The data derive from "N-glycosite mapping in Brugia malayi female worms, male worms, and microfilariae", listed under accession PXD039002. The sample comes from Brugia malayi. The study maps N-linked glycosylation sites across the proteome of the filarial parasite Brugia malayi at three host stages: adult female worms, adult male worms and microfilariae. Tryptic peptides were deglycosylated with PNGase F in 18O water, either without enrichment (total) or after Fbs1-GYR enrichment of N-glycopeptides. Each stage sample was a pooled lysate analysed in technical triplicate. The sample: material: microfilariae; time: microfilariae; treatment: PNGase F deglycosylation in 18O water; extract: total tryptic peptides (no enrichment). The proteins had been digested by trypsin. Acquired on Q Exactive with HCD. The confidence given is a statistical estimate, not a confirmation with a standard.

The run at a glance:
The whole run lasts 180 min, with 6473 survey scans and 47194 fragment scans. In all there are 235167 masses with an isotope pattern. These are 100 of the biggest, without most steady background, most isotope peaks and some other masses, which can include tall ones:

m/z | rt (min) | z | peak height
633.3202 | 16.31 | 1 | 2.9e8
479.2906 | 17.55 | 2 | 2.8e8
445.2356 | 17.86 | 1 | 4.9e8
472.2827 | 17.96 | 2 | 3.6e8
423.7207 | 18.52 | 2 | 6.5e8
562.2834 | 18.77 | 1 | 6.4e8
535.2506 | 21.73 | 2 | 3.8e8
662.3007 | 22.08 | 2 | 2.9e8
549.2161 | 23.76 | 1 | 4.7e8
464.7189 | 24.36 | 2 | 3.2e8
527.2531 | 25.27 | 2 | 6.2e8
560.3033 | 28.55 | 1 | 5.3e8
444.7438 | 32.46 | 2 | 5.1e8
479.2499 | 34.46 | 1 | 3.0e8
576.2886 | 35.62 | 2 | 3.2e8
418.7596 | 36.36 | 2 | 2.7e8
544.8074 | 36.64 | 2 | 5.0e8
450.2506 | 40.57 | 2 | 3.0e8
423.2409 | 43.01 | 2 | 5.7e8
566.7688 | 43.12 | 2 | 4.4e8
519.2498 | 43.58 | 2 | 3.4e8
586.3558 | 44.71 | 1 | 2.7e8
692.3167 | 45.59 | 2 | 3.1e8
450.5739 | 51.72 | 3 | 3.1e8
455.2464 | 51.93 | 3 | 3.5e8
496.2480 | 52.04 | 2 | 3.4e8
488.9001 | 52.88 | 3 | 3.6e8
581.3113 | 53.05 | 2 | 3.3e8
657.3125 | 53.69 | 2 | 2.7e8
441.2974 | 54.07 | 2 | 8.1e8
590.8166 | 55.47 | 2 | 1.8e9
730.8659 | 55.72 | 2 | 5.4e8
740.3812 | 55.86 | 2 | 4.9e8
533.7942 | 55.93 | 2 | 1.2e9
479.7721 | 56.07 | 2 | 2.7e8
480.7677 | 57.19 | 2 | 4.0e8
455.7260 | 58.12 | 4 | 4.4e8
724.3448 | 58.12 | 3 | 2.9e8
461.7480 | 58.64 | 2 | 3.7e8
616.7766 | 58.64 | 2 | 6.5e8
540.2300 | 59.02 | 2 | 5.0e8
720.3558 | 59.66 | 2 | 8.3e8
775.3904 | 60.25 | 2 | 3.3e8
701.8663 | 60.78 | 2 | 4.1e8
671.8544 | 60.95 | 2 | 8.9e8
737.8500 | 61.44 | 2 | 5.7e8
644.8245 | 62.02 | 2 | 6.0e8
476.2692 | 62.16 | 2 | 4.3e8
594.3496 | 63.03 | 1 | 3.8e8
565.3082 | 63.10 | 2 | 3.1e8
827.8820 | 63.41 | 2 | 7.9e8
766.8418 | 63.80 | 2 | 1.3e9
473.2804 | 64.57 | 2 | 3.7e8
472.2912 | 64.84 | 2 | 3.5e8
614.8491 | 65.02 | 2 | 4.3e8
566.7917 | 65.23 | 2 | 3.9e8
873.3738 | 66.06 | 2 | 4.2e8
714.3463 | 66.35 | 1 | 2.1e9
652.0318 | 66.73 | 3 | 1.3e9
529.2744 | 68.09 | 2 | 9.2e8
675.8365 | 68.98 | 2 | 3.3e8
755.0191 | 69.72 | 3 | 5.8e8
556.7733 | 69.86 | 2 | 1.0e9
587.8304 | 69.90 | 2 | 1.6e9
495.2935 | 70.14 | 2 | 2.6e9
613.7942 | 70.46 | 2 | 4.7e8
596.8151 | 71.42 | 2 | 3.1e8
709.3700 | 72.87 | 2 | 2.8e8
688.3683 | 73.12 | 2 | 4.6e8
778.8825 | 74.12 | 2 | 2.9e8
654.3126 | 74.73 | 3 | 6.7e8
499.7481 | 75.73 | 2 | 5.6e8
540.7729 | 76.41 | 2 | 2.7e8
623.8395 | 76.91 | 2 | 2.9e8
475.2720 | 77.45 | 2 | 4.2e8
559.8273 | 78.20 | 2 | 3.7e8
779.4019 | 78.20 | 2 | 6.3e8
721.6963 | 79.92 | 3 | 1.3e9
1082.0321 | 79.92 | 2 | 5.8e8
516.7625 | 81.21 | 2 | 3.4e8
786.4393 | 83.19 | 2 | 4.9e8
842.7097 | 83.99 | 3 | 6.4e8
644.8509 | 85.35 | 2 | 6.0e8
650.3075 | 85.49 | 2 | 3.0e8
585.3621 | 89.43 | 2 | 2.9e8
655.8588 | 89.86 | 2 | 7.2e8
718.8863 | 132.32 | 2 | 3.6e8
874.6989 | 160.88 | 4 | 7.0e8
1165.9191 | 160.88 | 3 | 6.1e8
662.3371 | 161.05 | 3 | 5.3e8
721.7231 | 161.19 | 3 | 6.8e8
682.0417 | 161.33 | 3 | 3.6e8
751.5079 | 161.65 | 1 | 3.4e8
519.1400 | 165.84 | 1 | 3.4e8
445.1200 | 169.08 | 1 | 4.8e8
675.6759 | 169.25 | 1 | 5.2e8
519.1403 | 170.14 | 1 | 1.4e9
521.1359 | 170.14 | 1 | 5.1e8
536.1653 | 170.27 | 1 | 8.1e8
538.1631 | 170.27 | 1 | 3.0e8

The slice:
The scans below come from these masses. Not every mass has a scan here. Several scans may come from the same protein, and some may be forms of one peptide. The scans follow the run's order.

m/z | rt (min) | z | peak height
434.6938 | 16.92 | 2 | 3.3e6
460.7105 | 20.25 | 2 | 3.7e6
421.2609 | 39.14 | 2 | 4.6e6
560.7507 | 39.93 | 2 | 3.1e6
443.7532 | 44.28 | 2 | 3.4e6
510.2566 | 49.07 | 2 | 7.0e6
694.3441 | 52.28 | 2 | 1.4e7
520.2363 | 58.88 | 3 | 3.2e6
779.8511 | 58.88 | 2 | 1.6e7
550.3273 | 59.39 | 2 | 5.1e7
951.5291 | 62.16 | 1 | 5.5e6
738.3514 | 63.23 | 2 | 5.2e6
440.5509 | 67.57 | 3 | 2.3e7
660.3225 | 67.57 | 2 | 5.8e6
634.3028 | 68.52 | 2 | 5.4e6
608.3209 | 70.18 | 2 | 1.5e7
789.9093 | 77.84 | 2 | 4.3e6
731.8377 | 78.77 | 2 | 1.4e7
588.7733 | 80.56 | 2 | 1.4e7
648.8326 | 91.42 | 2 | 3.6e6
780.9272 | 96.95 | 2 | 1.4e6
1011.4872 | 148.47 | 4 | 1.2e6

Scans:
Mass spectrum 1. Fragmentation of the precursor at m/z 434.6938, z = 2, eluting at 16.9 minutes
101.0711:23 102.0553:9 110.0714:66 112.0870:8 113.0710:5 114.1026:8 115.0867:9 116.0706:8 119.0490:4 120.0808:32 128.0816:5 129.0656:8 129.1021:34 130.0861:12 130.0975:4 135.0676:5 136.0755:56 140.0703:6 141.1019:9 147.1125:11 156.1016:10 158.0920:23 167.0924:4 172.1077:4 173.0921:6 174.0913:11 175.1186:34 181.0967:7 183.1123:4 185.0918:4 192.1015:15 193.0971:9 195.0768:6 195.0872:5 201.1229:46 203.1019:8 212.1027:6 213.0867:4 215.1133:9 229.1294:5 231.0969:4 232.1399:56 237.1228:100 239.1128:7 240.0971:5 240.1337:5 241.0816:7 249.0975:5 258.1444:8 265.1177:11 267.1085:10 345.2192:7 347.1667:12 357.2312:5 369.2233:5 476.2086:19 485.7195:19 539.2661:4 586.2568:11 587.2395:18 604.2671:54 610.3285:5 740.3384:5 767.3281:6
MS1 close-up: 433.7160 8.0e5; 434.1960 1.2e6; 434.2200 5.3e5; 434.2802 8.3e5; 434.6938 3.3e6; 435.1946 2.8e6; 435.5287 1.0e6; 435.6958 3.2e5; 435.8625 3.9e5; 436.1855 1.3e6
Assignment: TYQEDGR
Chance of being right: 99%
Source protein: Bm7467, isoform a (Bm7467, A0A0K0JSJ6)
Fragment annotation: y1 at 175.1186 | y2 at 232.1399 | y3 at 347.1667 | y4 at 476.2086 | y5 at 604.2671 | y6 at 767.3281 | b2 at 265.1177 | y1-NH3 at 158.0920 | y2-NH3 at 215.1133 | y5-H2O at 586.2568 | y5-NH3 at 587.2395 | a2 at 237.1228 | imm(Q) at 101.0711 | imm(E) at 102.0553 | imm(R-NH3) at 112.0870 | imm(Y) at 136.0755

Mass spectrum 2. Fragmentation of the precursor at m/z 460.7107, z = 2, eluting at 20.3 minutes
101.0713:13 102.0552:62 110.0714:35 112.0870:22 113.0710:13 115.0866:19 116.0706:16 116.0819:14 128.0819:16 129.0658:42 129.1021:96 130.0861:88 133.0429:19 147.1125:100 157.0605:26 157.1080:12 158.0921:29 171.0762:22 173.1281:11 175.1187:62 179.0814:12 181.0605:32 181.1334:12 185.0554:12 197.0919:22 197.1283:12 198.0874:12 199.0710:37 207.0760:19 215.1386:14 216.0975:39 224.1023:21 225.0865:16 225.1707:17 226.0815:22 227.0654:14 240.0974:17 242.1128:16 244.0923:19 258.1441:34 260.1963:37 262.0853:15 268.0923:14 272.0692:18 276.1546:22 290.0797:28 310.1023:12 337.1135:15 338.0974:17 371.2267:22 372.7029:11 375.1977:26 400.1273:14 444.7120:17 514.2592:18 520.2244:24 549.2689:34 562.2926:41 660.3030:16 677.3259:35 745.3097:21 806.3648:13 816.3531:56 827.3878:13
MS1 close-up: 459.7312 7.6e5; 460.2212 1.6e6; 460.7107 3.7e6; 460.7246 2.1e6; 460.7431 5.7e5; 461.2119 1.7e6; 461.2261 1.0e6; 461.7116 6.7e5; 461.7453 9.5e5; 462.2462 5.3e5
Assignment: NEQC(cam)EIK
Chance of being right: 85%
Source protein: F-actin-capping protein subunit alpha (Bma-cap-1, A0A4E9ESR8)
Fragment annotation: y1 at 147.1125 | y2 at 260.1963 | y4 at 549.2689 | y5 at 677.3259 | y6 at 806.3648 | b2 at 244.0923 | y1-H2O at 129.1021 | y1-NH3 at 130.0861 | y3-H2O at 371.2267 | y5-NH3 at 660.3030 | b2-H2O at 226.0815 | b2-NH3 at 227.0654 | a2 at 216.0975 | imm(Q) at 101.0713 | imm(E) at 102.0552 | imm(C(cam)) at 133.0429

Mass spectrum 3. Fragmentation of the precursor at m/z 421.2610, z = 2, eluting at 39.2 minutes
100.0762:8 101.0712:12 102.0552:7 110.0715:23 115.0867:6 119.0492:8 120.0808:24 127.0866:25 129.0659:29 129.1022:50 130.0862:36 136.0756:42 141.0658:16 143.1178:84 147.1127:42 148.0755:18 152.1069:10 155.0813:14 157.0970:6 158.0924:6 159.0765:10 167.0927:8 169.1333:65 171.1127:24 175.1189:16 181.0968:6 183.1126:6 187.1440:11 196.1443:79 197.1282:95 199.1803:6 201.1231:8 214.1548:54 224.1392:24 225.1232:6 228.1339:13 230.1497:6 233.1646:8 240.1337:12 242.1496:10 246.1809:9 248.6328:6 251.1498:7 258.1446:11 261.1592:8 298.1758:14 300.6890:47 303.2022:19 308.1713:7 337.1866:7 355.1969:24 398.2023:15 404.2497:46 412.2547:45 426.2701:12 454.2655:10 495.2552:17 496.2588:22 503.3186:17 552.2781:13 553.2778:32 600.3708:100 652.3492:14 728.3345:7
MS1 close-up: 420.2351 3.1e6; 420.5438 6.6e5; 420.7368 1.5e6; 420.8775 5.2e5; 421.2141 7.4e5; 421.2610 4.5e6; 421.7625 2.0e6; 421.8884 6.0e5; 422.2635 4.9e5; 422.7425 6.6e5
Assignment: QLPVTGVK
Chance of being right: 99%
Source protein: F-actin-capping protein subunit alpha (Bma-cap-1, A0A4E9ESR8)
Fragment annotation: y1 at 147.1127 | y2 at 246.1809 | y3 at 303.2022 | y4 at 404.2497 | y5 at 503.3186 | y6 at 600.3708 | y6++ at 300.6890 | b2 at 242.1496 | y1-H2O at 129.1022 | y1-NH3 at 130.0862 | b2-H2O at 224.1392 | b2-NH3 at 225.1232 | a1 at 101.0712 | a2 at 214.1548 | parent-H2O++ at 412.2547 | internal VTG-H2O at 240.1337 | internal VTG at 258.1446 | internal PVT at 298.1758 | internal PVTG at 355.1969 | internal PVTGV at 454.2655

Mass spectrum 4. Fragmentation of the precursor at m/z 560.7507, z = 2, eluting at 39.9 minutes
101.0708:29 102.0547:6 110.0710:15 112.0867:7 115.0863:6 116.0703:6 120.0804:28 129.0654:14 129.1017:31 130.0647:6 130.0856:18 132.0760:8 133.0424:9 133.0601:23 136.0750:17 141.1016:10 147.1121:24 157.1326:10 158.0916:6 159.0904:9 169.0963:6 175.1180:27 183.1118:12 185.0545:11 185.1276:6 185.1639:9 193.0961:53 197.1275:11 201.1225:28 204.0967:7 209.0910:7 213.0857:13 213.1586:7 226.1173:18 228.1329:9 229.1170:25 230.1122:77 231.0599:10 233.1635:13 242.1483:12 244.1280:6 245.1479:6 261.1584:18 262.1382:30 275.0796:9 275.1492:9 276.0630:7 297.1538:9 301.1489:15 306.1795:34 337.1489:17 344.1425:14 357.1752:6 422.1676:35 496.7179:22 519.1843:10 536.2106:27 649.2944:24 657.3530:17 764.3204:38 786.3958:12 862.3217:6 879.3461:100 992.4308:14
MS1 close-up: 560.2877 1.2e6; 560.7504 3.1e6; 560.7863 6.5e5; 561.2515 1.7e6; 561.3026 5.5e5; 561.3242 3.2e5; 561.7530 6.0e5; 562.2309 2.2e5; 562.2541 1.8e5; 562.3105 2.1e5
Assignment: GAIDDLNC(cam)DK
Chance of being right: 99%
Source protein: Bm7467, isoform a (Bm7467, A0A0K0JSJ6)
Fragment annotation: y1 at 147.1121 | y2 at 262.1382 | y3 at 422.1676 | y4 at 536.2106 | y5 at 649.2944 | y6 at 764.3204 | y7 at 879.3461 | y8 at 992.4308 | y8++ at 496.7179 | b2 at 129.0654 | b3 at 242.1483 | b4 at 357.1752 | y1-H2O at 129.1017 | y1-NH3 at 130.0856 | y2-H2O at 244.1280 | y4-NH3 at 519.1843 | y7-NH3 at 862.3217 | a2 at 101.0708 | internal IDD at 344.1425 | imm(C(cam)) at 133.0424

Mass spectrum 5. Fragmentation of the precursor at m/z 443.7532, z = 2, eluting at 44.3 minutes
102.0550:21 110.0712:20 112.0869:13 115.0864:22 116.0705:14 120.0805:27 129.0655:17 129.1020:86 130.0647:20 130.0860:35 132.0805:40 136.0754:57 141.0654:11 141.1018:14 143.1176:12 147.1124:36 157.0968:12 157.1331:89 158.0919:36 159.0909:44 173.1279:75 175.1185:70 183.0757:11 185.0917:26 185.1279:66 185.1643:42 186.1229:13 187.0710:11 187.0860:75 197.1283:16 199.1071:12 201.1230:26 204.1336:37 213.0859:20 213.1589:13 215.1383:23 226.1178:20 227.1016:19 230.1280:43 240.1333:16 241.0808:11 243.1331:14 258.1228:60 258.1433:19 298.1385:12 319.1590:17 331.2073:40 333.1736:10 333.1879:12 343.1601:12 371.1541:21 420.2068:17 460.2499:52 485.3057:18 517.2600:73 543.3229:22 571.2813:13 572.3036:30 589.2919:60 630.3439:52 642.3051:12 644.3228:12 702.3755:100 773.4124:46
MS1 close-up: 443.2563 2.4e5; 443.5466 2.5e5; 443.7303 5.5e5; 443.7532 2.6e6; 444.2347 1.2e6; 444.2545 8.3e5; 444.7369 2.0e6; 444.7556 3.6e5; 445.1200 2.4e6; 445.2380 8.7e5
Assignment: LALEEGVR
Chance of being right: 95%
Source protein: V-type proton ATPase subunit a (bma-vha-5, A0A0H5S154)
Fragment annotation: y1 at 175.1185 | y3 at 331.2073 | y4 at 460.2499 | y5 at 589.2919 | y6 at 702.3755 | y7 at 773.4124 | b2 at 185.1279 | y1-NH3 at 158.0919 | y5-H2O at 571.2813 | a2 at 157.1331 | imm(E) at 102.0550 | imm(R-NH3) at 112.0869

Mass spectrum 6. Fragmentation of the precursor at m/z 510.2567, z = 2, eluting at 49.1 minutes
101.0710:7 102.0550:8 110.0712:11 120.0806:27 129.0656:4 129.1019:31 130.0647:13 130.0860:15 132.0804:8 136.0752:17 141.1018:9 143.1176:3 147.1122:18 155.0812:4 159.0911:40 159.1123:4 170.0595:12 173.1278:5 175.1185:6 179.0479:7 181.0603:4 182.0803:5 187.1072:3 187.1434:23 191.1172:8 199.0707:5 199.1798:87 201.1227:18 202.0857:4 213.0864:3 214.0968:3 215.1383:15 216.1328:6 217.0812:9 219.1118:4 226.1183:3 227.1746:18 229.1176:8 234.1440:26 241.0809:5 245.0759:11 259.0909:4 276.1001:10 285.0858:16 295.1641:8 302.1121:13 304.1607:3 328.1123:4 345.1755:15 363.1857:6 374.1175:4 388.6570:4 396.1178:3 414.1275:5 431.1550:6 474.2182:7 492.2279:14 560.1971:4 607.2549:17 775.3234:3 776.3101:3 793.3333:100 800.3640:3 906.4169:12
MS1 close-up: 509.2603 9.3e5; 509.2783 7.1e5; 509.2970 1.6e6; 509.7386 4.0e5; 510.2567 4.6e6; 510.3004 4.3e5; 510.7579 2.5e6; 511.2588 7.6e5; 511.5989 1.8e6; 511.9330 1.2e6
Assignment: IIWDEESK
Chance of being right: 99%
Source protein: F-actin-capping protein subunit alpha (Bma-cap-1, A0A4E9ESR8)
Fragment annotation: y1 at 147.1122 | y2 at 234.1440 | y3 at 363.1857 | y4 at 492.2279 | y5 at 607.2549 | y6 at 793.3333 | y7 at 906.4169 | b2 at 227.1746 | y1-H2O at 129.1019 | y1-NH3 at 130.0860 | y2-H2O at 216.1328 | y3-H2O at 345.1755 | y4-H2O at 474.2182 | y6-H2O at 775.3234 | y6-NH3 at 776.3101 | y6-NH3++ at 388.6570 | a2 at 199.1798 | internal ES-H2O at 199.0707 | internal ES at 217.0812 | internal EE-H2O at 241.0809 | internal DE at 245.0759 | internal EE at 259.0909 | internal WD at 302.1121 | internal DEE at 374.1175 | internal WDE at 431.1550 | internal WDEE at 560.1971 | imm(E) at 102.0550 | imm(W) at 159.0911

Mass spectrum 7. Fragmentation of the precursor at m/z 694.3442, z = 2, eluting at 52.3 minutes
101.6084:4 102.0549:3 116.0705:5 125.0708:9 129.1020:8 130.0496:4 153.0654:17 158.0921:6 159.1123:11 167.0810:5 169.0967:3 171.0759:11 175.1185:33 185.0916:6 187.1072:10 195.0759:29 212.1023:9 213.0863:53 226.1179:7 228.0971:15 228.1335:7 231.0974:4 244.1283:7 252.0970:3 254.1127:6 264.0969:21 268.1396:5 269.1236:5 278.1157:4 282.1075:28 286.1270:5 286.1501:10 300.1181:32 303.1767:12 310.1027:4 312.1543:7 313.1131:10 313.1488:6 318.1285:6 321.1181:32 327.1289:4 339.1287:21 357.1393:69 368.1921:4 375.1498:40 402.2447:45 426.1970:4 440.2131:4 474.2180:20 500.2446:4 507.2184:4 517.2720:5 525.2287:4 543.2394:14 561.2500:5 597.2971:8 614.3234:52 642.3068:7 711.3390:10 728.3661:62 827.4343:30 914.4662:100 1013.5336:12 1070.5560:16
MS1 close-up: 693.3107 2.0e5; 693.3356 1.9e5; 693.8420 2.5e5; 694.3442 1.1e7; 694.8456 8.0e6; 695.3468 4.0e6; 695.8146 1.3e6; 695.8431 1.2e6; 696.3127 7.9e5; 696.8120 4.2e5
Assignment: (ac)-STSGVSVNPDVQR
Chance of being right: 99%
Source protein: ADF-H domain-containing protein (Bma-unc-60, A0A0H5S2I1)
Fragment annotation: y1 at 175.1185 | y2 at 303.1767 | y3 at 402.2447 | y4 at 517.2720 | y5 at 614.3234 | y6 at 728.3661 | y7 at 827.4343 | y8 at 914.4662 | y9 at 1013.5336 | y10 at 1070.5560 | b1 at 130.0496 | b2 at 231.0974 | b3 at 318.1285 | b4 at 375.1498 | b5 at 474.2180 | b6 at 561.2500 | y1-NH3 at 158.0921 | y2-NH3 at 286.1501 | y4-NH3 at 500.2446 | y5-NH3 at 597.2971 | y6-NH3 at 711.3390 | b2-H2O at 213.0863 | b3-H2O at 300.1181 | b4-H2O at 357.1393 | b6-H2O at 543.2394 | b7-H2O at 642.3068 | a1 at 102.0549 | internal VS-CO at 159.1123 | internal VS-H2O at 169.0967 | internal VS at 187.1072 | internal NP at 212.1023 | internal SGV-H2O at 226.1179 | internal VQ at 228.1335 | internal SGV at 244.1283 | internal PDV at 312.1543 | internal NPD at 327.1289 | internal VNPD at 426.1970 | internal PDVQ at 440.2131

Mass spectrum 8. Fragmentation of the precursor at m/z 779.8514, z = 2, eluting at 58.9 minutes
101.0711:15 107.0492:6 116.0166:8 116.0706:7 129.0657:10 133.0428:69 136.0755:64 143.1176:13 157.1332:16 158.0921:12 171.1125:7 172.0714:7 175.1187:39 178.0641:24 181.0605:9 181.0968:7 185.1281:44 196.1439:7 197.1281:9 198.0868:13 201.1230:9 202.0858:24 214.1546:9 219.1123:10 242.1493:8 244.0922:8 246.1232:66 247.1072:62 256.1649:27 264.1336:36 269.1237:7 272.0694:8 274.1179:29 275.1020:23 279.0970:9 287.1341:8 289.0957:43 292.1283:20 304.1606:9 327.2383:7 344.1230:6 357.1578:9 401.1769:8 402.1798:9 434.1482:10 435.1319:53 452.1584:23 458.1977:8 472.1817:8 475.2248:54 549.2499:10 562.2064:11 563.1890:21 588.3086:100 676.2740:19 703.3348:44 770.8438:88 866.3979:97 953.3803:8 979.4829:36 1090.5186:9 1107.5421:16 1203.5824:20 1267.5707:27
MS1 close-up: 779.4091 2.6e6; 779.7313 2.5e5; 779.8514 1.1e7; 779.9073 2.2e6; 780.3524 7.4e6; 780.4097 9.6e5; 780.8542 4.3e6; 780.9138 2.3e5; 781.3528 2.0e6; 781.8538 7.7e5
Assignment: QYC(cam)QIYDIGNER
Chance of being right: 99%
Source protein: Bm7467, isoform a (Bm7467, A0A0K0JSJ6)
Fragment annotation: y1 at 175.1187 | y2 at 304.1606 | y4 at 475.2248 | y5 at 588.3086 | y6 at 703.3348 | y7 at 866.3979 | y8 at 979.4829 | y9 at 1107.5421 | y10 at 1267.5707 | b2 at 292.1283 | b3 at 452.1584 | y1-NH3 at 158.0921 | y2-NH3 at 287.1341 | y3-NH3 at 401.1769 | y4-NH3 at 458.1977 | y9-NH3 at 1090.5186 | b2-H2O at 274.1179 | b2-NH3 at 275.1020 | b3-H2O at 434.1482 | b3-NH3 at 435.1319 | b4-H2O at 562.2064 | b4-NH3 at 563.1890 | b5-NH3 at 676.2740 | b7-H2O at 953.3803 | a1 at 101.0711 | a2 at 264.1336 | parent-H2O++ at 770.8438 | internal IG-CO at 143.1176 | internal IG at 171.1125 | internal GN at 172.0714 | internal QI-CO at 214.1546 | internal QI at 242.1493 | internal NE at 244.0922 | internal YD at 279.0970 | internal C(cam)Q at 289.0957 | internal C(cam)QI at 402.1798 | imm(C(cam)) at 133.0428 | imm(Y) at 136.0755

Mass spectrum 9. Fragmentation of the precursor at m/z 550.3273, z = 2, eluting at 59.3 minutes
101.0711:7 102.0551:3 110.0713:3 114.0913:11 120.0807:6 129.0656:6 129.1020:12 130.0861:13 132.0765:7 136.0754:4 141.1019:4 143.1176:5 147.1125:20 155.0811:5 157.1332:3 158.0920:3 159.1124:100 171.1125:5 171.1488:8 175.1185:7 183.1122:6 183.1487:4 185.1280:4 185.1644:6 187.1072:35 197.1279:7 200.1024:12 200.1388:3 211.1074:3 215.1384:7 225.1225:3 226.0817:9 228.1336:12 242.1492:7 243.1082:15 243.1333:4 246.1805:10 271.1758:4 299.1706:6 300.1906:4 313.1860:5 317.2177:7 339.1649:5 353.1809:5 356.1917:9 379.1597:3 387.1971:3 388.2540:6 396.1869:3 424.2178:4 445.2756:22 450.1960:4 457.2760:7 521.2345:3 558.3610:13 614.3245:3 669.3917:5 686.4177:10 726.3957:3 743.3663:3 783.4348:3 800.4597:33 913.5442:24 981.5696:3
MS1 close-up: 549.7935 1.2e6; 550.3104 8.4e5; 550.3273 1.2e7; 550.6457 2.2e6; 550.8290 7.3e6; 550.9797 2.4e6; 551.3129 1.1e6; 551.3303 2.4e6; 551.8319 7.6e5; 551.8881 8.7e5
Assignment: SVINQLGAAVK
Chance of being right: 99%
Source protein: Bm7467, isoform a (Bm7467, A0A0K0JSJ6)
Fragment annotation: y1 at 147.1125 | y2 at 246.1805 | y3 at 317.2177 | y4 at 388.2540 | y5 at 445.2756 | y6 at 558.3610 | y7 at 686.4177 | y8 at 800.4597 | y9 at 913.5442 | y9++ at 457.2760 | b2 at 187.1072 | b3 at 300.1906 | b8 at 783.4348 | y1-H2O at 129.1020 | y1-NH3 at 130.0861 | y7-NH3 at 669.3917 | a2 at 159.1124 | internal GA at 129.0656 | internal LG-CO at 143.1176 | internal LG at 171.1125 | internal GAA at 200.1024 | internal IN-CO at 200.1388 | internal IN at 228.1336 | internal QL at 242.1492 | internal NQ at 243.1082 | internal QLG at 299.1706 | internal LGAA at 313.1860 | internal INQ at 356.1917 | imm(Q) at 101.0711

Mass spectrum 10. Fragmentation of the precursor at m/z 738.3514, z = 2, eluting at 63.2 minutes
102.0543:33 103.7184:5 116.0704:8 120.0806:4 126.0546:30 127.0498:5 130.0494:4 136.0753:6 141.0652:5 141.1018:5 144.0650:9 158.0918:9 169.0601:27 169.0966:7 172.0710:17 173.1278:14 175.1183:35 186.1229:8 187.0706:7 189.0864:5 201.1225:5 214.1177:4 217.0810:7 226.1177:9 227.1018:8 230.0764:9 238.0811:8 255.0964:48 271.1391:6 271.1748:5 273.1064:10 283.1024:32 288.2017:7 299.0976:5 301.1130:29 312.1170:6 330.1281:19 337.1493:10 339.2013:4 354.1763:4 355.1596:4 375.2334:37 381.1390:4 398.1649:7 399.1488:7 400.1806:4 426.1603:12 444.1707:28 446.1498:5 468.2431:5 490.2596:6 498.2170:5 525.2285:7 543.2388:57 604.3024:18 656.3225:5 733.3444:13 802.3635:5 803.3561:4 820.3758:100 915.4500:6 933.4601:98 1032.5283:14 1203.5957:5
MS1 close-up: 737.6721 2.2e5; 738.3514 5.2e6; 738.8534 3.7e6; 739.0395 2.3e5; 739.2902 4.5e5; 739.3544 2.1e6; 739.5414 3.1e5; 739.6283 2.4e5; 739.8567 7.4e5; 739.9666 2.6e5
Assignment: (ac)-TEGNVISENDSIR
Chance of being right: 99%
Source protein: F-actin-capping protein subunit alpha (Bma-cap-1, A0A4E9ESR8)
Fragment annotation: y1 at 175.1183 | y2 at 288.2017 | y3 at 375.2334 | y4 at 490.2596 | y5 at 604.3024 | y6 at 733.3444 | y7 at 820.3758 | y8 at 933.4601 | y9 at 1032.5283 | y11 at 1203.5957 | b1 at 144.0650 | b2 at 273.1064 | b3 at 330.1281 | b4 at 444.1707 | b5 at 543.2388 | b6 at 656.3225 | y1-NH3 at 158.0918 | y2-NH3 at 271.1748 | y7-H2O at 802.3635 | y7-NH3 at 803.3561 | y8-H2O at 915.4500 | b2-H2O at 255.0964 | b3-H2O at 312.1170 | b4-H2O at 426.1603 | b5-H2O at 525.2285 | a1 at 116.0704 | internal EG-H2O at 169.0601 | internal GN at 172.0710 | internal IS-CO at 173.1278 | internal NV-CO at 186.1229 | internal EG at 187.0706 | internal SE-CO at 189.0864 | internal IS at 201.1225 | internal NV at 214.1177 | internal SE at 217.0810 | internal ND at 230.0764 | internal GNV at 271.1391 | internal EGN-H2O at 283.1024 | internal EGN at 301.1130 | internal EGNV at 400.1806 | internal SEND at 446.1498 | imm(E) at 102.0543

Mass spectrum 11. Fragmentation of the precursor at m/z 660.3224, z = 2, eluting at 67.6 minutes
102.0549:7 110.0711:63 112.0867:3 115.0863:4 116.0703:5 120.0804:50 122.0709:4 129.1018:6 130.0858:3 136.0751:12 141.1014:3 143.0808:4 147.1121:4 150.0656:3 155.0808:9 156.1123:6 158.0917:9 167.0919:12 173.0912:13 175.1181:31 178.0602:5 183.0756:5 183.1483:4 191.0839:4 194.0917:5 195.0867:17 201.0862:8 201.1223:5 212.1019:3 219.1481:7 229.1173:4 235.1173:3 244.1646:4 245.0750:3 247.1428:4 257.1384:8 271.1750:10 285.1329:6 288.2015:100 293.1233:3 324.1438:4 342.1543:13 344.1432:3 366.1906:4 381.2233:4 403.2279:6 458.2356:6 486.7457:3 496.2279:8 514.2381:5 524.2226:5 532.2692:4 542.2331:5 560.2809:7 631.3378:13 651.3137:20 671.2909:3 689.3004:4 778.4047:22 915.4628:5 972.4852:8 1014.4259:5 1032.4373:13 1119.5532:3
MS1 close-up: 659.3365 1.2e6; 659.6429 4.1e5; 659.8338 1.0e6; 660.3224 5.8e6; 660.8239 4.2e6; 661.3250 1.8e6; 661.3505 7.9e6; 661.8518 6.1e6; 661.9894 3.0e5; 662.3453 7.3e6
Assignment: EAFGHFVEDLR
Chance of being right: 99%
Source protein: ADF-H domain-containing protein (Bma-unc-60, A0A0H5S2I1)
Fragment annotation: y1 at 175.1181 | y2 at 288.2015 | y3 at 403.2279 | y4 at 532.2692 | y5 at 631.3378 | y6 at 778.4047 | y7 at 915.4628 | y7++ at 458.2356 | y8 at 972.4852 | y8++ at 486.7457 | y9 at 1119.5532 | y9++ at 560.2809 | b2 at 201.0862 | b5 at 542.2331 | b6 at 689.3004 | b9 at 1032.4373 | y1-NH3 at 158.0917 | y2-NH3 at 271.1750 | b2-H2O at 183.0756 | b5-H2O at 524.2226 | b6-H2O at 671.2909 | b9-H2O at 1014.4259 | a1 at 102.0549 | a2 at 173.0912 | a5 at 514.2381 | parent-H2O++ at 651.3137 | internal GH-CO at 167.0919 | internal GH at 195.0867 | internal VE-CO at 201.1223 | internal FV-CO at 219.1481 | internal VE at 229.1173 | internal ED at 245.0750 | internal FV at 247.1428 | internal HF-CO at 257.1384 | internal HF at 285.1329 | internal FGH at 342.1543 | internal VED at 344.1432 | imm(H) at 110.0711 | imm(R-NH3) at 112.0867 | imm(F) at 120.0804

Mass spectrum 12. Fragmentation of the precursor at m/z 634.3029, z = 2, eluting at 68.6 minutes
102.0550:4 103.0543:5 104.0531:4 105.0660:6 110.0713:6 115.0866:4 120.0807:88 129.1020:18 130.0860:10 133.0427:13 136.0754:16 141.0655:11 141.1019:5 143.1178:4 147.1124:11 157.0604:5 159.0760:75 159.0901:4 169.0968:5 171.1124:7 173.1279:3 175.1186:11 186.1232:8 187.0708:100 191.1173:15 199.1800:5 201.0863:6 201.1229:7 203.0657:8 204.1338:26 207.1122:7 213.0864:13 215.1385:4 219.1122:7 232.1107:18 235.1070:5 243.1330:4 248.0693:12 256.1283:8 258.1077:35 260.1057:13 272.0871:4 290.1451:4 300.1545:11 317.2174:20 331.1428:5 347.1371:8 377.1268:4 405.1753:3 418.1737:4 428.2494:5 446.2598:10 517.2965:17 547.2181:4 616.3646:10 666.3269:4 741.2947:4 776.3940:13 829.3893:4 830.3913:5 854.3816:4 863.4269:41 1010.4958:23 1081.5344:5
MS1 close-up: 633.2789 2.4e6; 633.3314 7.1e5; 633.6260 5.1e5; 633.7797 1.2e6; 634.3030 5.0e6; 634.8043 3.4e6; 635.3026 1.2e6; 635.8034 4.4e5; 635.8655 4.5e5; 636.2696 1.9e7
Assignment: DAAFSC(cam)VAELGK
Chance of being right: 99%
Source protein: V-type proton ATPase subunit a (bma-vha-5, A0A0H5S154)
Fragment annotation: y1 at 147.1124 | y2 at 204.1338 | y3 at 317.2174 | y4 at 446.2598 | y5 at 517.2965 | y6 at 616.3646 | y7 at 776.3940 | y8 at 863.4269 | y9 at 1010.4958 | y10 at 1081.5344 | b2 at 187.0708 | b3 at 258.1077 | b4 at 405.1753 | y1-H2O at 129.1020 | y1-NH3 at 130.0860 | y2-H2O at 186.1232 | y4-H2O at 428.2494 | a2 at 159.0760 | internal VA-CO at 143.1178 | internal VA at 171.1124 | internal AF-CO at 191.1173 | internal AE at 201.0863 | internal FS-CO at 207.1122 | internal EL-CO at 215.1385 | internal AF at 219.1122 | internal C(cam)V-CO at 232.1107 | internal FS at 235.1070 | internal EL at 243.1330 | internal SC(cam) at 248.0693 | internal C(cam)V at 260.1057 | internal VAE at 300.1545 | internal C(cam)VA at 331.1428 | internal SC(cam)V at 347.1371 | internal SC(cam)VA at 418.1737 | imm(E) at 102.0550 | imm(F) at 120.0807 | imm(C(cam)) at 133.0427

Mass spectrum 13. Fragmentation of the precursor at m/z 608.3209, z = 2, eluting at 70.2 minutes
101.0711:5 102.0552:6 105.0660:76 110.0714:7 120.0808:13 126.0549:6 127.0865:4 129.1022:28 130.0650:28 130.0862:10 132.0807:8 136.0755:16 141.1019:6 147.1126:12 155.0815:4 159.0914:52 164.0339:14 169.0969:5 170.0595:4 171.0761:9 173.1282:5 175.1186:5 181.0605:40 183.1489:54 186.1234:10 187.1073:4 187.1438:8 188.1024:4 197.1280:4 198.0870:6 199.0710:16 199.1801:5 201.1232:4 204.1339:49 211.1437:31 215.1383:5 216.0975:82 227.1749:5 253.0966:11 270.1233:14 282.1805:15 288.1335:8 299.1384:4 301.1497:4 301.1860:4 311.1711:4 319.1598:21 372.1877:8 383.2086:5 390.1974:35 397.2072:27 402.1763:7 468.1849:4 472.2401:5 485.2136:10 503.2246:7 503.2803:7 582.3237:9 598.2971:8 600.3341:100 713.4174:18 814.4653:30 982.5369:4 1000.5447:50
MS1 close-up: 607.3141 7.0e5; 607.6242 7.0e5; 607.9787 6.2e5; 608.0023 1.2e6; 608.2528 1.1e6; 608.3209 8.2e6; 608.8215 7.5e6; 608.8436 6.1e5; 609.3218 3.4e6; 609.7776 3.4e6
Assignment: SQWTIPIADGK
Chance of being right: 99%
Source protein: F-actin-capping protein subunit alpha (Bma-cap-1, A0A4E9ESR8)
Fragment annotation: y1 at 147.1126 | y2 at 204.1339 | y3 at 319.1598 | y4 at 390.1974 | y5 at 503.2803 | y6 at 600.3341 | y7 at 713.4174 | y8 at 814.4653 | y9 at 1000.5447 | b2 at 216.0975 | b3 at 402.1763 | b4 at 503.2246 | y1-H2O at 129.1022 | y1-NH3 at 130.0862 | y2-H2O at 186.1234 | y2-NH3 at 187.1073 | y3-H2O at 301.1497 | y4-H2O at 372.1877 | y6-H2O at 582.3237 | y9-H2O at 982.5369 | b2-H2O at 198.0870 | b2-NH3 at 199.0710 | b4-H2O at 485.2136 | b5-H2O at 598.2971 | a2 at 188.1024 | internal IP-CO at 183.1489 | internal TI-CO at 187.1438 | internal TI-H2O at 197.1280 | internal IP at 211.1437 | internal TI at 215.1383 | internal WT-H2O at 270.1233 | internal PIA at 282.1805 | internal WT at 288.1335 | internal PIAD at 397.2072 | imm(Q) at 101.0711 | imm(W) at 159.0914

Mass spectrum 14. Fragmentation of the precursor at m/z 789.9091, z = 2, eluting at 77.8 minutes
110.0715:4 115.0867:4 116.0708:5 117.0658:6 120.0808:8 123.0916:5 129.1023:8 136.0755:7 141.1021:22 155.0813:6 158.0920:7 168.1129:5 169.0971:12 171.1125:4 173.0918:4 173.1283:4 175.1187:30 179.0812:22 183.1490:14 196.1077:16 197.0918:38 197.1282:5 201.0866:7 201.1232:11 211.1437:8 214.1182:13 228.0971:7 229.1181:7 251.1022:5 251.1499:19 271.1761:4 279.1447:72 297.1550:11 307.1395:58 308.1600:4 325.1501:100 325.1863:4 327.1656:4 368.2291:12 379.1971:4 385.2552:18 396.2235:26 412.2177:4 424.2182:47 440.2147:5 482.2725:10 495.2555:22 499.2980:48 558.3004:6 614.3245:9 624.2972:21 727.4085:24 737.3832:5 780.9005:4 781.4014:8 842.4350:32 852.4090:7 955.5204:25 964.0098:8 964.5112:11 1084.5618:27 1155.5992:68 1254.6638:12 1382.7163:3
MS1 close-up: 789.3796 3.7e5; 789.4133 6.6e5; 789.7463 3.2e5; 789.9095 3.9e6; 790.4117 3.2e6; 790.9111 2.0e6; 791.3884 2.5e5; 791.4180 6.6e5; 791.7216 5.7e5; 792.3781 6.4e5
Assignment: not identified

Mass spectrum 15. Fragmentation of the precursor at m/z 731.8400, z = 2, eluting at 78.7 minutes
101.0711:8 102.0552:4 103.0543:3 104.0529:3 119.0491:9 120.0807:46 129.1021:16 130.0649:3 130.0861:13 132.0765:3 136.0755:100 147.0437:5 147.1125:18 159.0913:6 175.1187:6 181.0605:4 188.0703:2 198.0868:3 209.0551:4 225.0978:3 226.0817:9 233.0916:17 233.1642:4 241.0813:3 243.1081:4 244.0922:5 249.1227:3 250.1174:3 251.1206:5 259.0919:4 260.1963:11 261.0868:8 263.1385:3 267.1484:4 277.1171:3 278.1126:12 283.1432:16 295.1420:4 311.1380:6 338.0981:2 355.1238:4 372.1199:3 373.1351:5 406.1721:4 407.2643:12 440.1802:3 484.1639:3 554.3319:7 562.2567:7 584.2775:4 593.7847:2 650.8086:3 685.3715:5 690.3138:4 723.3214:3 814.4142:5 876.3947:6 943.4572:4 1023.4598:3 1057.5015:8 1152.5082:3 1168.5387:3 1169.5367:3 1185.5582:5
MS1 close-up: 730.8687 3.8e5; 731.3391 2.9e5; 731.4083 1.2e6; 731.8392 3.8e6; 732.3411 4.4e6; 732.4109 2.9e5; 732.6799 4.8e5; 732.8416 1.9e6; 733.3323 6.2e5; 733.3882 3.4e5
Assignment: YNQNEEMFFLK
Chance of being right: 99%
Source protein: Bm7467, isoform a (Bm7467, A0A0K0JSJ6)
Fragment annotation: y1 at 147.1125 | y2 at 260.1963 | y3 at 407.2643 | y4 at 554.3319 | y5 at 685.3715 | y6 at 814.4142 | y7 at 943.4572 | y8 at 1057.5015 | y9 at 1185.5582 | b2 at 278.1126 | b3 at 406.1721 | y1-H2O at 129.1021 | y1-NH3 at 130.0861 | y9-NH3 at 1168.5387 | y9-H2O++ at 584.2775 | b2-NH3 at 261.0868 | a2 at 250.1174 | parent-NH3++ at 723.3214 | internal NE-H2O at 226.0817 | internal EE-H2O at 241.0813 | internal NQ at 243.1081 | internal NE at 244.0922 | internal EE at 259.0919 | internal FF-CO at 267.1484 | internal FF at 295.1420 | internal NEE-H2O at 355.1238 | internal NEE at 373.1351 | imm(Q) at 101.0711 | imm(E) at 102.0552 | imm(M) at 104.0529 | imm(F) at 120.0807 | imm(Y) at 136.0755 | y9-NH3 isotope at 1169.5367

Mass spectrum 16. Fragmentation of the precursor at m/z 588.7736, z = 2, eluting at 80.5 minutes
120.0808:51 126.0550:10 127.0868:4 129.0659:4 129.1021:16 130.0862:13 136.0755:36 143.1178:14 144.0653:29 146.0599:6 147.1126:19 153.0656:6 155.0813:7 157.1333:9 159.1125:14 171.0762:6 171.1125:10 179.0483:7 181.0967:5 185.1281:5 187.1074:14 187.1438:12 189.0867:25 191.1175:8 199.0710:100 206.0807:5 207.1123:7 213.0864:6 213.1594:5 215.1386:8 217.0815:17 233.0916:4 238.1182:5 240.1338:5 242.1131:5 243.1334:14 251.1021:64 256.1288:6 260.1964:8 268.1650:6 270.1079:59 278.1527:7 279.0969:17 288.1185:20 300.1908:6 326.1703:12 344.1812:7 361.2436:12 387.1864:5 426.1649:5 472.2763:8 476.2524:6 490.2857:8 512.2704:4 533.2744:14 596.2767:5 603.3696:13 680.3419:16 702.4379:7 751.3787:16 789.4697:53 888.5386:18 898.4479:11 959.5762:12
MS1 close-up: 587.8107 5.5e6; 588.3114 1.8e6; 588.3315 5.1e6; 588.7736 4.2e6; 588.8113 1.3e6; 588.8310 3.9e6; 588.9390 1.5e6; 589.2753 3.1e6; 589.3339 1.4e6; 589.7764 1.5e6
Assignment: DYFAFGPTMK
Chance of being right: 99%
Source protein: Bm7467, isoform a (Bm7467, A0A0K0JSJ6)
Fragment annotation: y1 at 147.1126 | y2 at 278.1527 | y4 at 476.2524 | y5 at 533.2744 | y6 at 680.3419 | y7 at 751.3787 | y8 at 898.4479 | b2 at 279.0969 | b3 at 426.1649 | y1-H2O at 129.1021 | y1-NH3 at 130.0862 | a2 at 251.1021 | internal GPT-H2O at 238.1182 | internal GPT at 256.1288 | imm(F) at 120.0808 | imm(Y) at 136.0755
Probable second peptide in the scan: DTAVSVLETLK, charge 2, m/z 588.33; its peaks: b2 at 217.0815 | y2 at 260.1964 | b3 at 288.1185 | y3 at 361.2436 | b4 at 387.1864 | y4 at 490.2857 | y5 at 603.3696 | y6 at 702.4379 | y7 at 789.4697 | y8 at 888.5386 | y9 at 959.5762

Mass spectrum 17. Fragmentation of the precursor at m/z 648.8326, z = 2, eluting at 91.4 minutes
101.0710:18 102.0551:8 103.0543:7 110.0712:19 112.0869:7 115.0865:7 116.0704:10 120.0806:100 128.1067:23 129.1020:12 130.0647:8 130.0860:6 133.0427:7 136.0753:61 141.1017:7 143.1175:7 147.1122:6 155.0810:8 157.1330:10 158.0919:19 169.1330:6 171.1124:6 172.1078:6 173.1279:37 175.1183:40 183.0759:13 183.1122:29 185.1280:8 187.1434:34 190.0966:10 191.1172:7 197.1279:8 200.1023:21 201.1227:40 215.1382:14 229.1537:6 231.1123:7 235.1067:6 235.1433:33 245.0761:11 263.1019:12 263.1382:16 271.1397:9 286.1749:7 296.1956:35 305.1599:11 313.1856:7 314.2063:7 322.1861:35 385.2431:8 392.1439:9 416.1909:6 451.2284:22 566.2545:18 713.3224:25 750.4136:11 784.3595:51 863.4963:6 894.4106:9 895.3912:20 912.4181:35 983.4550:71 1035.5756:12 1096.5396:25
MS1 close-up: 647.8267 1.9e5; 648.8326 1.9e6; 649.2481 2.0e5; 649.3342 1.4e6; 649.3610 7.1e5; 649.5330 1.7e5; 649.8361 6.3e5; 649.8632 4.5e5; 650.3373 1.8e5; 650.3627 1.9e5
Assignment: VTIAQAFDEFR
Chance of being right: 99%
Source protein: Metalloendopeptidase (bma-nas-14, A0A0J9XQE3)
Fragment annotation: y1 at 175.1183 | y2 at 322.1861 | y3 at 451.2284 | y4 at 566.2545 | y5 at 713.3224 | y6 at 784.3595 | y7 at 912.4181 | y8 at 983.4550 | y9 at 1096.5396 | b2 at 201.1227 | b3 at 314.2063 | b4 at 385.2431 | y1-NH3 at 158.0919 | y2-NH3 at 305.1599 | y7-H2O at 894.4106 | y7-NH3 at 895.3912 | b2-H2O at 183.1122 | b3-H2O at 296.1956 | a2 at 173.1279 | internal IA-CO at 157.1330 | internal AQ-CO at 172.1078 | internal IA at 185.1280 | internal TI-CO at 187.1434 | internal TI-H2O at 197.1279 | internal AQ at 200.1023 | internal TI at 215.1382 | internal FD-CO at 235.1067 | internal DE at 245.0761 | internal FD at 263.1019 | internal AQA at 271.1397 | internal TIA at 286.1749 | internal IAQ at 313.1856 | internal FDE at 392.1439 | imm(Q) at 101.0710 | imm(E) at 102.0551 | imm(R-NH3) at 112.0869 | imm(F) at 120.0806

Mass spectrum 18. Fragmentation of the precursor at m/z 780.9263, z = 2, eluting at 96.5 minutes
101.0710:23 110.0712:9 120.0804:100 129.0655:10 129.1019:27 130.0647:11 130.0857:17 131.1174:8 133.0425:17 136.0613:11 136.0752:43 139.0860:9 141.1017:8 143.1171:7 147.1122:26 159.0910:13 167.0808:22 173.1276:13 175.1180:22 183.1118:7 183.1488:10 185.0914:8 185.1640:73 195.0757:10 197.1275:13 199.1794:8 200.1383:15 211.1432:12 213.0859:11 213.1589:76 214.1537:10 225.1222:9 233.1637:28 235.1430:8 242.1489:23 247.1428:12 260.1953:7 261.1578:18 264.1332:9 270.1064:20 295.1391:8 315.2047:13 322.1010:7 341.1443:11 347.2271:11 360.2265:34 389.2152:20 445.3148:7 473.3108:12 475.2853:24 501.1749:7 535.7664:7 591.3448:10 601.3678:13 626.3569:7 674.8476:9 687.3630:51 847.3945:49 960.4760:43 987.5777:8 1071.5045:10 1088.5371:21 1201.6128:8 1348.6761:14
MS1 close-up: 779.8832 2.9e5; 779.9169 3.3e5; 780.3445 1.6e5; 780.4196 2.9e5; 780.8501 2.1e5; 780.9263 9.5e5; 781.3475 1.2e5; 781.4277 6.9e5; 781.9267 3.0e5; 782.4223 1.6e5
Assignment: IVFLQIC(cam)PDGASIK
Chance of being right: 99%
Source protein: ADF-H domain-containing protein (Bma-unc-60, A0A0H5S2I1)
Fragment annotation: y1 at 147.1122 | y2 at 260.1953 | y3 at 347.2271 | y5 at 475.2853 | y7 at 687.3630 | y8 at 847.3945 | y9 at 960.4760 | y10 at 1088.5371 | y11 at 1201.6128 | y12 at 1348.6761 | y12++ at 674.8476 | b2 at 213.1589 | b3 at 360.2265 | b4 at 473.3108 | b5 at 601.3678 | y1-H2O at 129.1019 | y1-NH3 at 130.0857 | y10-NH3 at 1071.5045 | y10-H2O++ at 535.7664 | a2 at 185.1640 | a4 at 445.3148 | internal GA at 129.0655 | internal PD-CO at 185.0914 | internal PD at 213.0859 | internal LQ-CO at 214.1537 | internal FL-CO at 233.1637 | internal LQ at 242.1489 | internal VF at 247.1428 | internal FL at 261.1578 | internal PDG at 270.1064 | internal PDGA at 341.1443 | internal FLQ at 389.2152 | imm(Q) at 101.0710 | imm(F) at 120.0804 | imm(C(cam)) at 133.0425

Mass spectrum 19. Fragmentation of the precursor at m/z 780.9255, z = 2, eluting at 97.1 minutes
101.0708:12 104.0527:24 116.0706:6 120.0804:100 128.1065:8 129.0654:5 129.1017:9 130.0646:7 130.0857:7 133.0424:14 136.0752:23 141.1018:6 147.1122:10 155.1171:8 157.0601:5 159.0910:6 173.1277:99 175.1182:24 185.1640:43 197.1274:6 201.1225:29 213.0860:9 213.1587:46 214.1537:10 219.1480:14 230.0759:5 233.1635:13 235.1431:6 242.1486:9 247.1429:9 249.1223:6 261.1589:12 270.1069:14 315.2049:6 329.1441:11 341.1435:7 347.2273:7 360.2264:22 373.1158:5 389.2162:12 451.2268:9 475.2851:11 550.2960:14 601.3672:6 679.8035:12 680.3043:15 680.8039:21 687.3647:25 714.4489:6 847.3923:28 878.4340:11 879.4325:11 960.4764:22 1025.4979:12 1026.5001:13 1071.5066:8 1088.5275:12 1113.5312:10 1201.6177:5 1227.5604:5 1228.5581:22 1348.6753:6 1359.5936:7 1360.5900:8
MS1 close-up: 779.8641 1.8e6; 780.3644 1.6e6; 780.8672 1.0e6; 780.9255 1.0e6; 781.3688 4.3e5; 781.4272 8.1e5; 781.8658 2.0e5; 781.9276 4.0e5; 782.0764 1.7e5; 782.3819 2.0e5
The same precursor as scan 18. Recurring here: scan 18's y3, y5, y7, y8, y9, y10, y11 and y12.
Assignment: IVFLQIC(cam)PDGASIK
Chance of being right: 99%
Source protein: ADF-H domain-containing protein (Bma-unc-60, A0A0H5S2I1)
Fragment annotation: y1 at 147.1122 | y3 at 347.2273 | y5 at 475.2851 | y7 at 687.3647 | y8 at 847.3923 | y9 at 960.4764 | y10 at 1088.5275 | y11 at 1201.6177 | y12 at 1348.6753 | b2 at 213.1587 | b3 at 360.2264 | b5 at 601.3672 | b6 at 714.4489 | y1-H2O at 129.1017 | y1-NH3 at 130.0857 | y10-NH3 at 1071.5066 | a2 at 185.1640 | internal PDG at 270.1069 | internal PDGA at 341.1435 | internal C(cam)PD at 373.1158 | internal FLQ at 389.2162 | imm(Q) at 101.0708 | imm(F) at 120.0804 | imm(C(cam)) at 133.0424

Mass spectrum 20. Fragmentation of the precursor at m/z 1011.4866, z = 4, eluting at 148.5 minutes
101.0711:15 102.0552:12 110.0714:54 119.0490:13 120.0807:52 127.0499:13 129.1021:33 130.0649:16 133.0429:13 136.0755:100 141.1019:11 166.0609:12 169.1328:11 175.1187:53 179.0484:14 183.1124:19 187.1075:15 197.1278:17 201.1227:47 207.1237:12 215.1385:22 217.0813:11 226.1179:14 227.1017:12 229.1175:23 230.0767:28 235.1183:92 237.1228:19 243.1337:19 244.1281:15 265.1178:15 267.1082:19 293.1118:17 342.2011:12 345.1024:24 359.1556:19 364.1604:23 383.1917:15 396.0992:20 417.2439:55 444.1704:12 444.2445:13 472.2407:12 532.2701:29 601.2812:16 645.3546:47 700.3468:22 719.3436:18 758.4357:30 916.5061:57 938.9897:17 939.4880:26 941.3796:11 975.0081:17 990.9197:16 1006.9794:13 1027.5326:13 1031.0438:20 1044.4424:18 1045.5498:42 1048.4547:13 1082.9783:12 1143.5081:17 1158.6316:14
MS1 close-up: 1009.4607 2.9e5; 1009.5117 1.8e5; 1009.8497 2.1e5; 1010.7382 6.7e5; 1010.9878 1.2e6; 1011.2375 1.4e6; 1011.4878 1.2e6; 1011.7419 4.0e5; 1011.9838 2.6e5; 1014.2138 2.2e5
Assignment: KDDIEVNDDVGGDDTYEVLAPHELNQLEGTLIDLER as its M+3 isotope
Chance of being right: 70%
Competing matches: KDDIEVNDDVGGDDTYEVLAPHELN(deam)QLEGTLIDLER as its M+2 isotope [15%]
The extra dalton could be deamidation or an isotope peak.
Source protein: V-type proton ATPase subunit a (bma-vha-5, A0A0H5S154)
Fragment annotation (first sequence): y1 at 175.1187 | y3 at 417.2439 | y4 at 532.2701 | y5 at 645.3546 | y6 at 758.4357 | y8 at 916.5061 | y9 at 1045.5498 | y10 at 1158.6316 | y16++ at 938.9897 | y18++ at 1031.0438 | b2 at 244.1281 | b3 at 359.1556 | b4 at 472.2407 | b5 at 601.2812 | b6 at 700.3468 | b9 at 1044.4424 | b10 at 1143.5081 | y9-H2O at 1027.5326 | b2-H2O at 226.1179 | b2-NH3 at 227.1017 | a4 at 444.2445 | internal TL-H2O at 197.1278 | internal DI-CO at 201.1227 | internal PH-CO at 207.1237 | internal TL at 215.1385 | internal DT at 217.0813 | internal DI at 229.1175 | internal ND at 230.0767 | internal PH at 235.1183 | internal TY-CO at 237.1228 | internal IE at 243.1337 | internal TY at 265.1178 | internal HE at 267.1082 | internal YE at 293.1118 | internal IEV at 342.2011 | internal NDD at 345.1024 | internal PHE at 364.1604 | internal VNDD at 444.1704 | internal PHELNQ at 719.3436 | imm(Q) at 101.0711 | imm(E) at 102.0552 | imm(H) at 110.0714 | imm(Y) at 136.0755 | y16++ isotope at 939.4880

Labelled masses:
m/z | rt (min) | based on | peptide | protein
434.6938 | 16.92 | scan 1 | TYQEDGR | Bm7467, isoform a (A0A0K0JSJ6)
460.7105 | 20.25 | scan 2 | NEQC(cam)EIK | Bma-cap-1
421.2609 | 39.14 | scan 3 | QLPVTGVK | Bma-cap-1
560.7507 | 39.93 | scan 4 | GAIDDLNC(cam)DK | Bm7467, isoform a (A0A0K0JSJ6)
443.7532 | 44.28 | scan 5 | LALEEGVR | bma-vha-5
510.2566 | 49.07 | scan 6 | IIWDEESK | Bma-cap-1
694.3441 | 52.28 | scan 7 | (ac)-STSGVSVNPDVQR | Bma-unc-60
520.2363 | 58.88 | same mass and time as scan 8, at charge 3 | QYC(cam)QIYDIGNER | Bm7467, isoform a (A0A0K0JSJ6)
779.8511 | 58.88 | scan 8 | QYC(cam)QIYDIGNER | Bm7467, isoform a (A0A0K0JSJ6)
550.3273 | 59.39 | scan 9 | SVINQLGAAVK | Bm7467, isoform a (A0A0K0JSJ6)
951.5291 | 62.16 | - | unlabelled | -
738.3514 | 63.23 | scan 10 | (ac)-TEGNVISENDSIR | Bma-cap-1
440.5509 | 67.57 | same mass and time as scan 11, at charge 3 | EAFGHFVEDLR | Bma-unc-60
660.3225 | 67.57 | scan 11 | EAFGHFVEDLR | Bma-unc-60
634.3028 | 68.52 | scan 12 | DAAFSC(cam)VAELGK | bma-vha-5
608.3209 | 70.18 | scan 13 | SQWTIPIADGK | Bma-cap-1
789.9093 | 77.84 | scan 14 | unlabelled | -
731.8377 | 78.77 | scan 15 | YNQNEEMFFLK | Bm7467, isoform a (A0A0K0JSJ6)
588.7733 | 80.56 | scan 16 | DYFAFGPTMK | Bm7467, isoform a (A0A0K0JSJ6)
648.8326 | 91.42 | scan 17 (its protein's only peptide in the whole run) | VTIAQAFDEFR | bma-nas-14 (rests on one peptide)
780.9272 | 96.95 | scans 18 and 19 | IVFLQIC(cam)PDGASIK | Bma-unc-60
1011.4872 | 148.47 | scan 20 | KDDIEVNDDVGGDDTYEVLAPHELNQLEGTLIDLER as its M+3 isotope (uncertain) | bma-vha-5

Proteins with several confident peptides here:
- Scans 1, 4, 8, 9, 15 and 16: 6 peptides of Bm7467, isoform a (Bm7467, A0A0K0JSJ6). These scans cover residues 120-126, 145-154, 233-242, 289-299, 302-312 and 370-381 of its 388 residues.
- Scans 2, 3, 6, 10 and 13: 5 peptides of F-actin-capping protein subunit alpha (Bma-cap-1, A0A4E9ESR8). These scans cover residues 2-14, 172-189, 232-239 and 266-273 of its 291 residues.
- Scans 5, 12 and 20: 3 peptides of V-type proton ATPase subunit a (bma-vha-5, A0A0H5S154). These scans cover residues 20-31, 74-109 and 340-347 of its 883 residues.
- Scans 7, 11, 18 and 19: 3 peptides of ADF-H domain-containing protein (Bma-unc-60, A0A0H5S2I1). These scans cover residues 2-14, 61-71 and 104-117 of its 165 residues.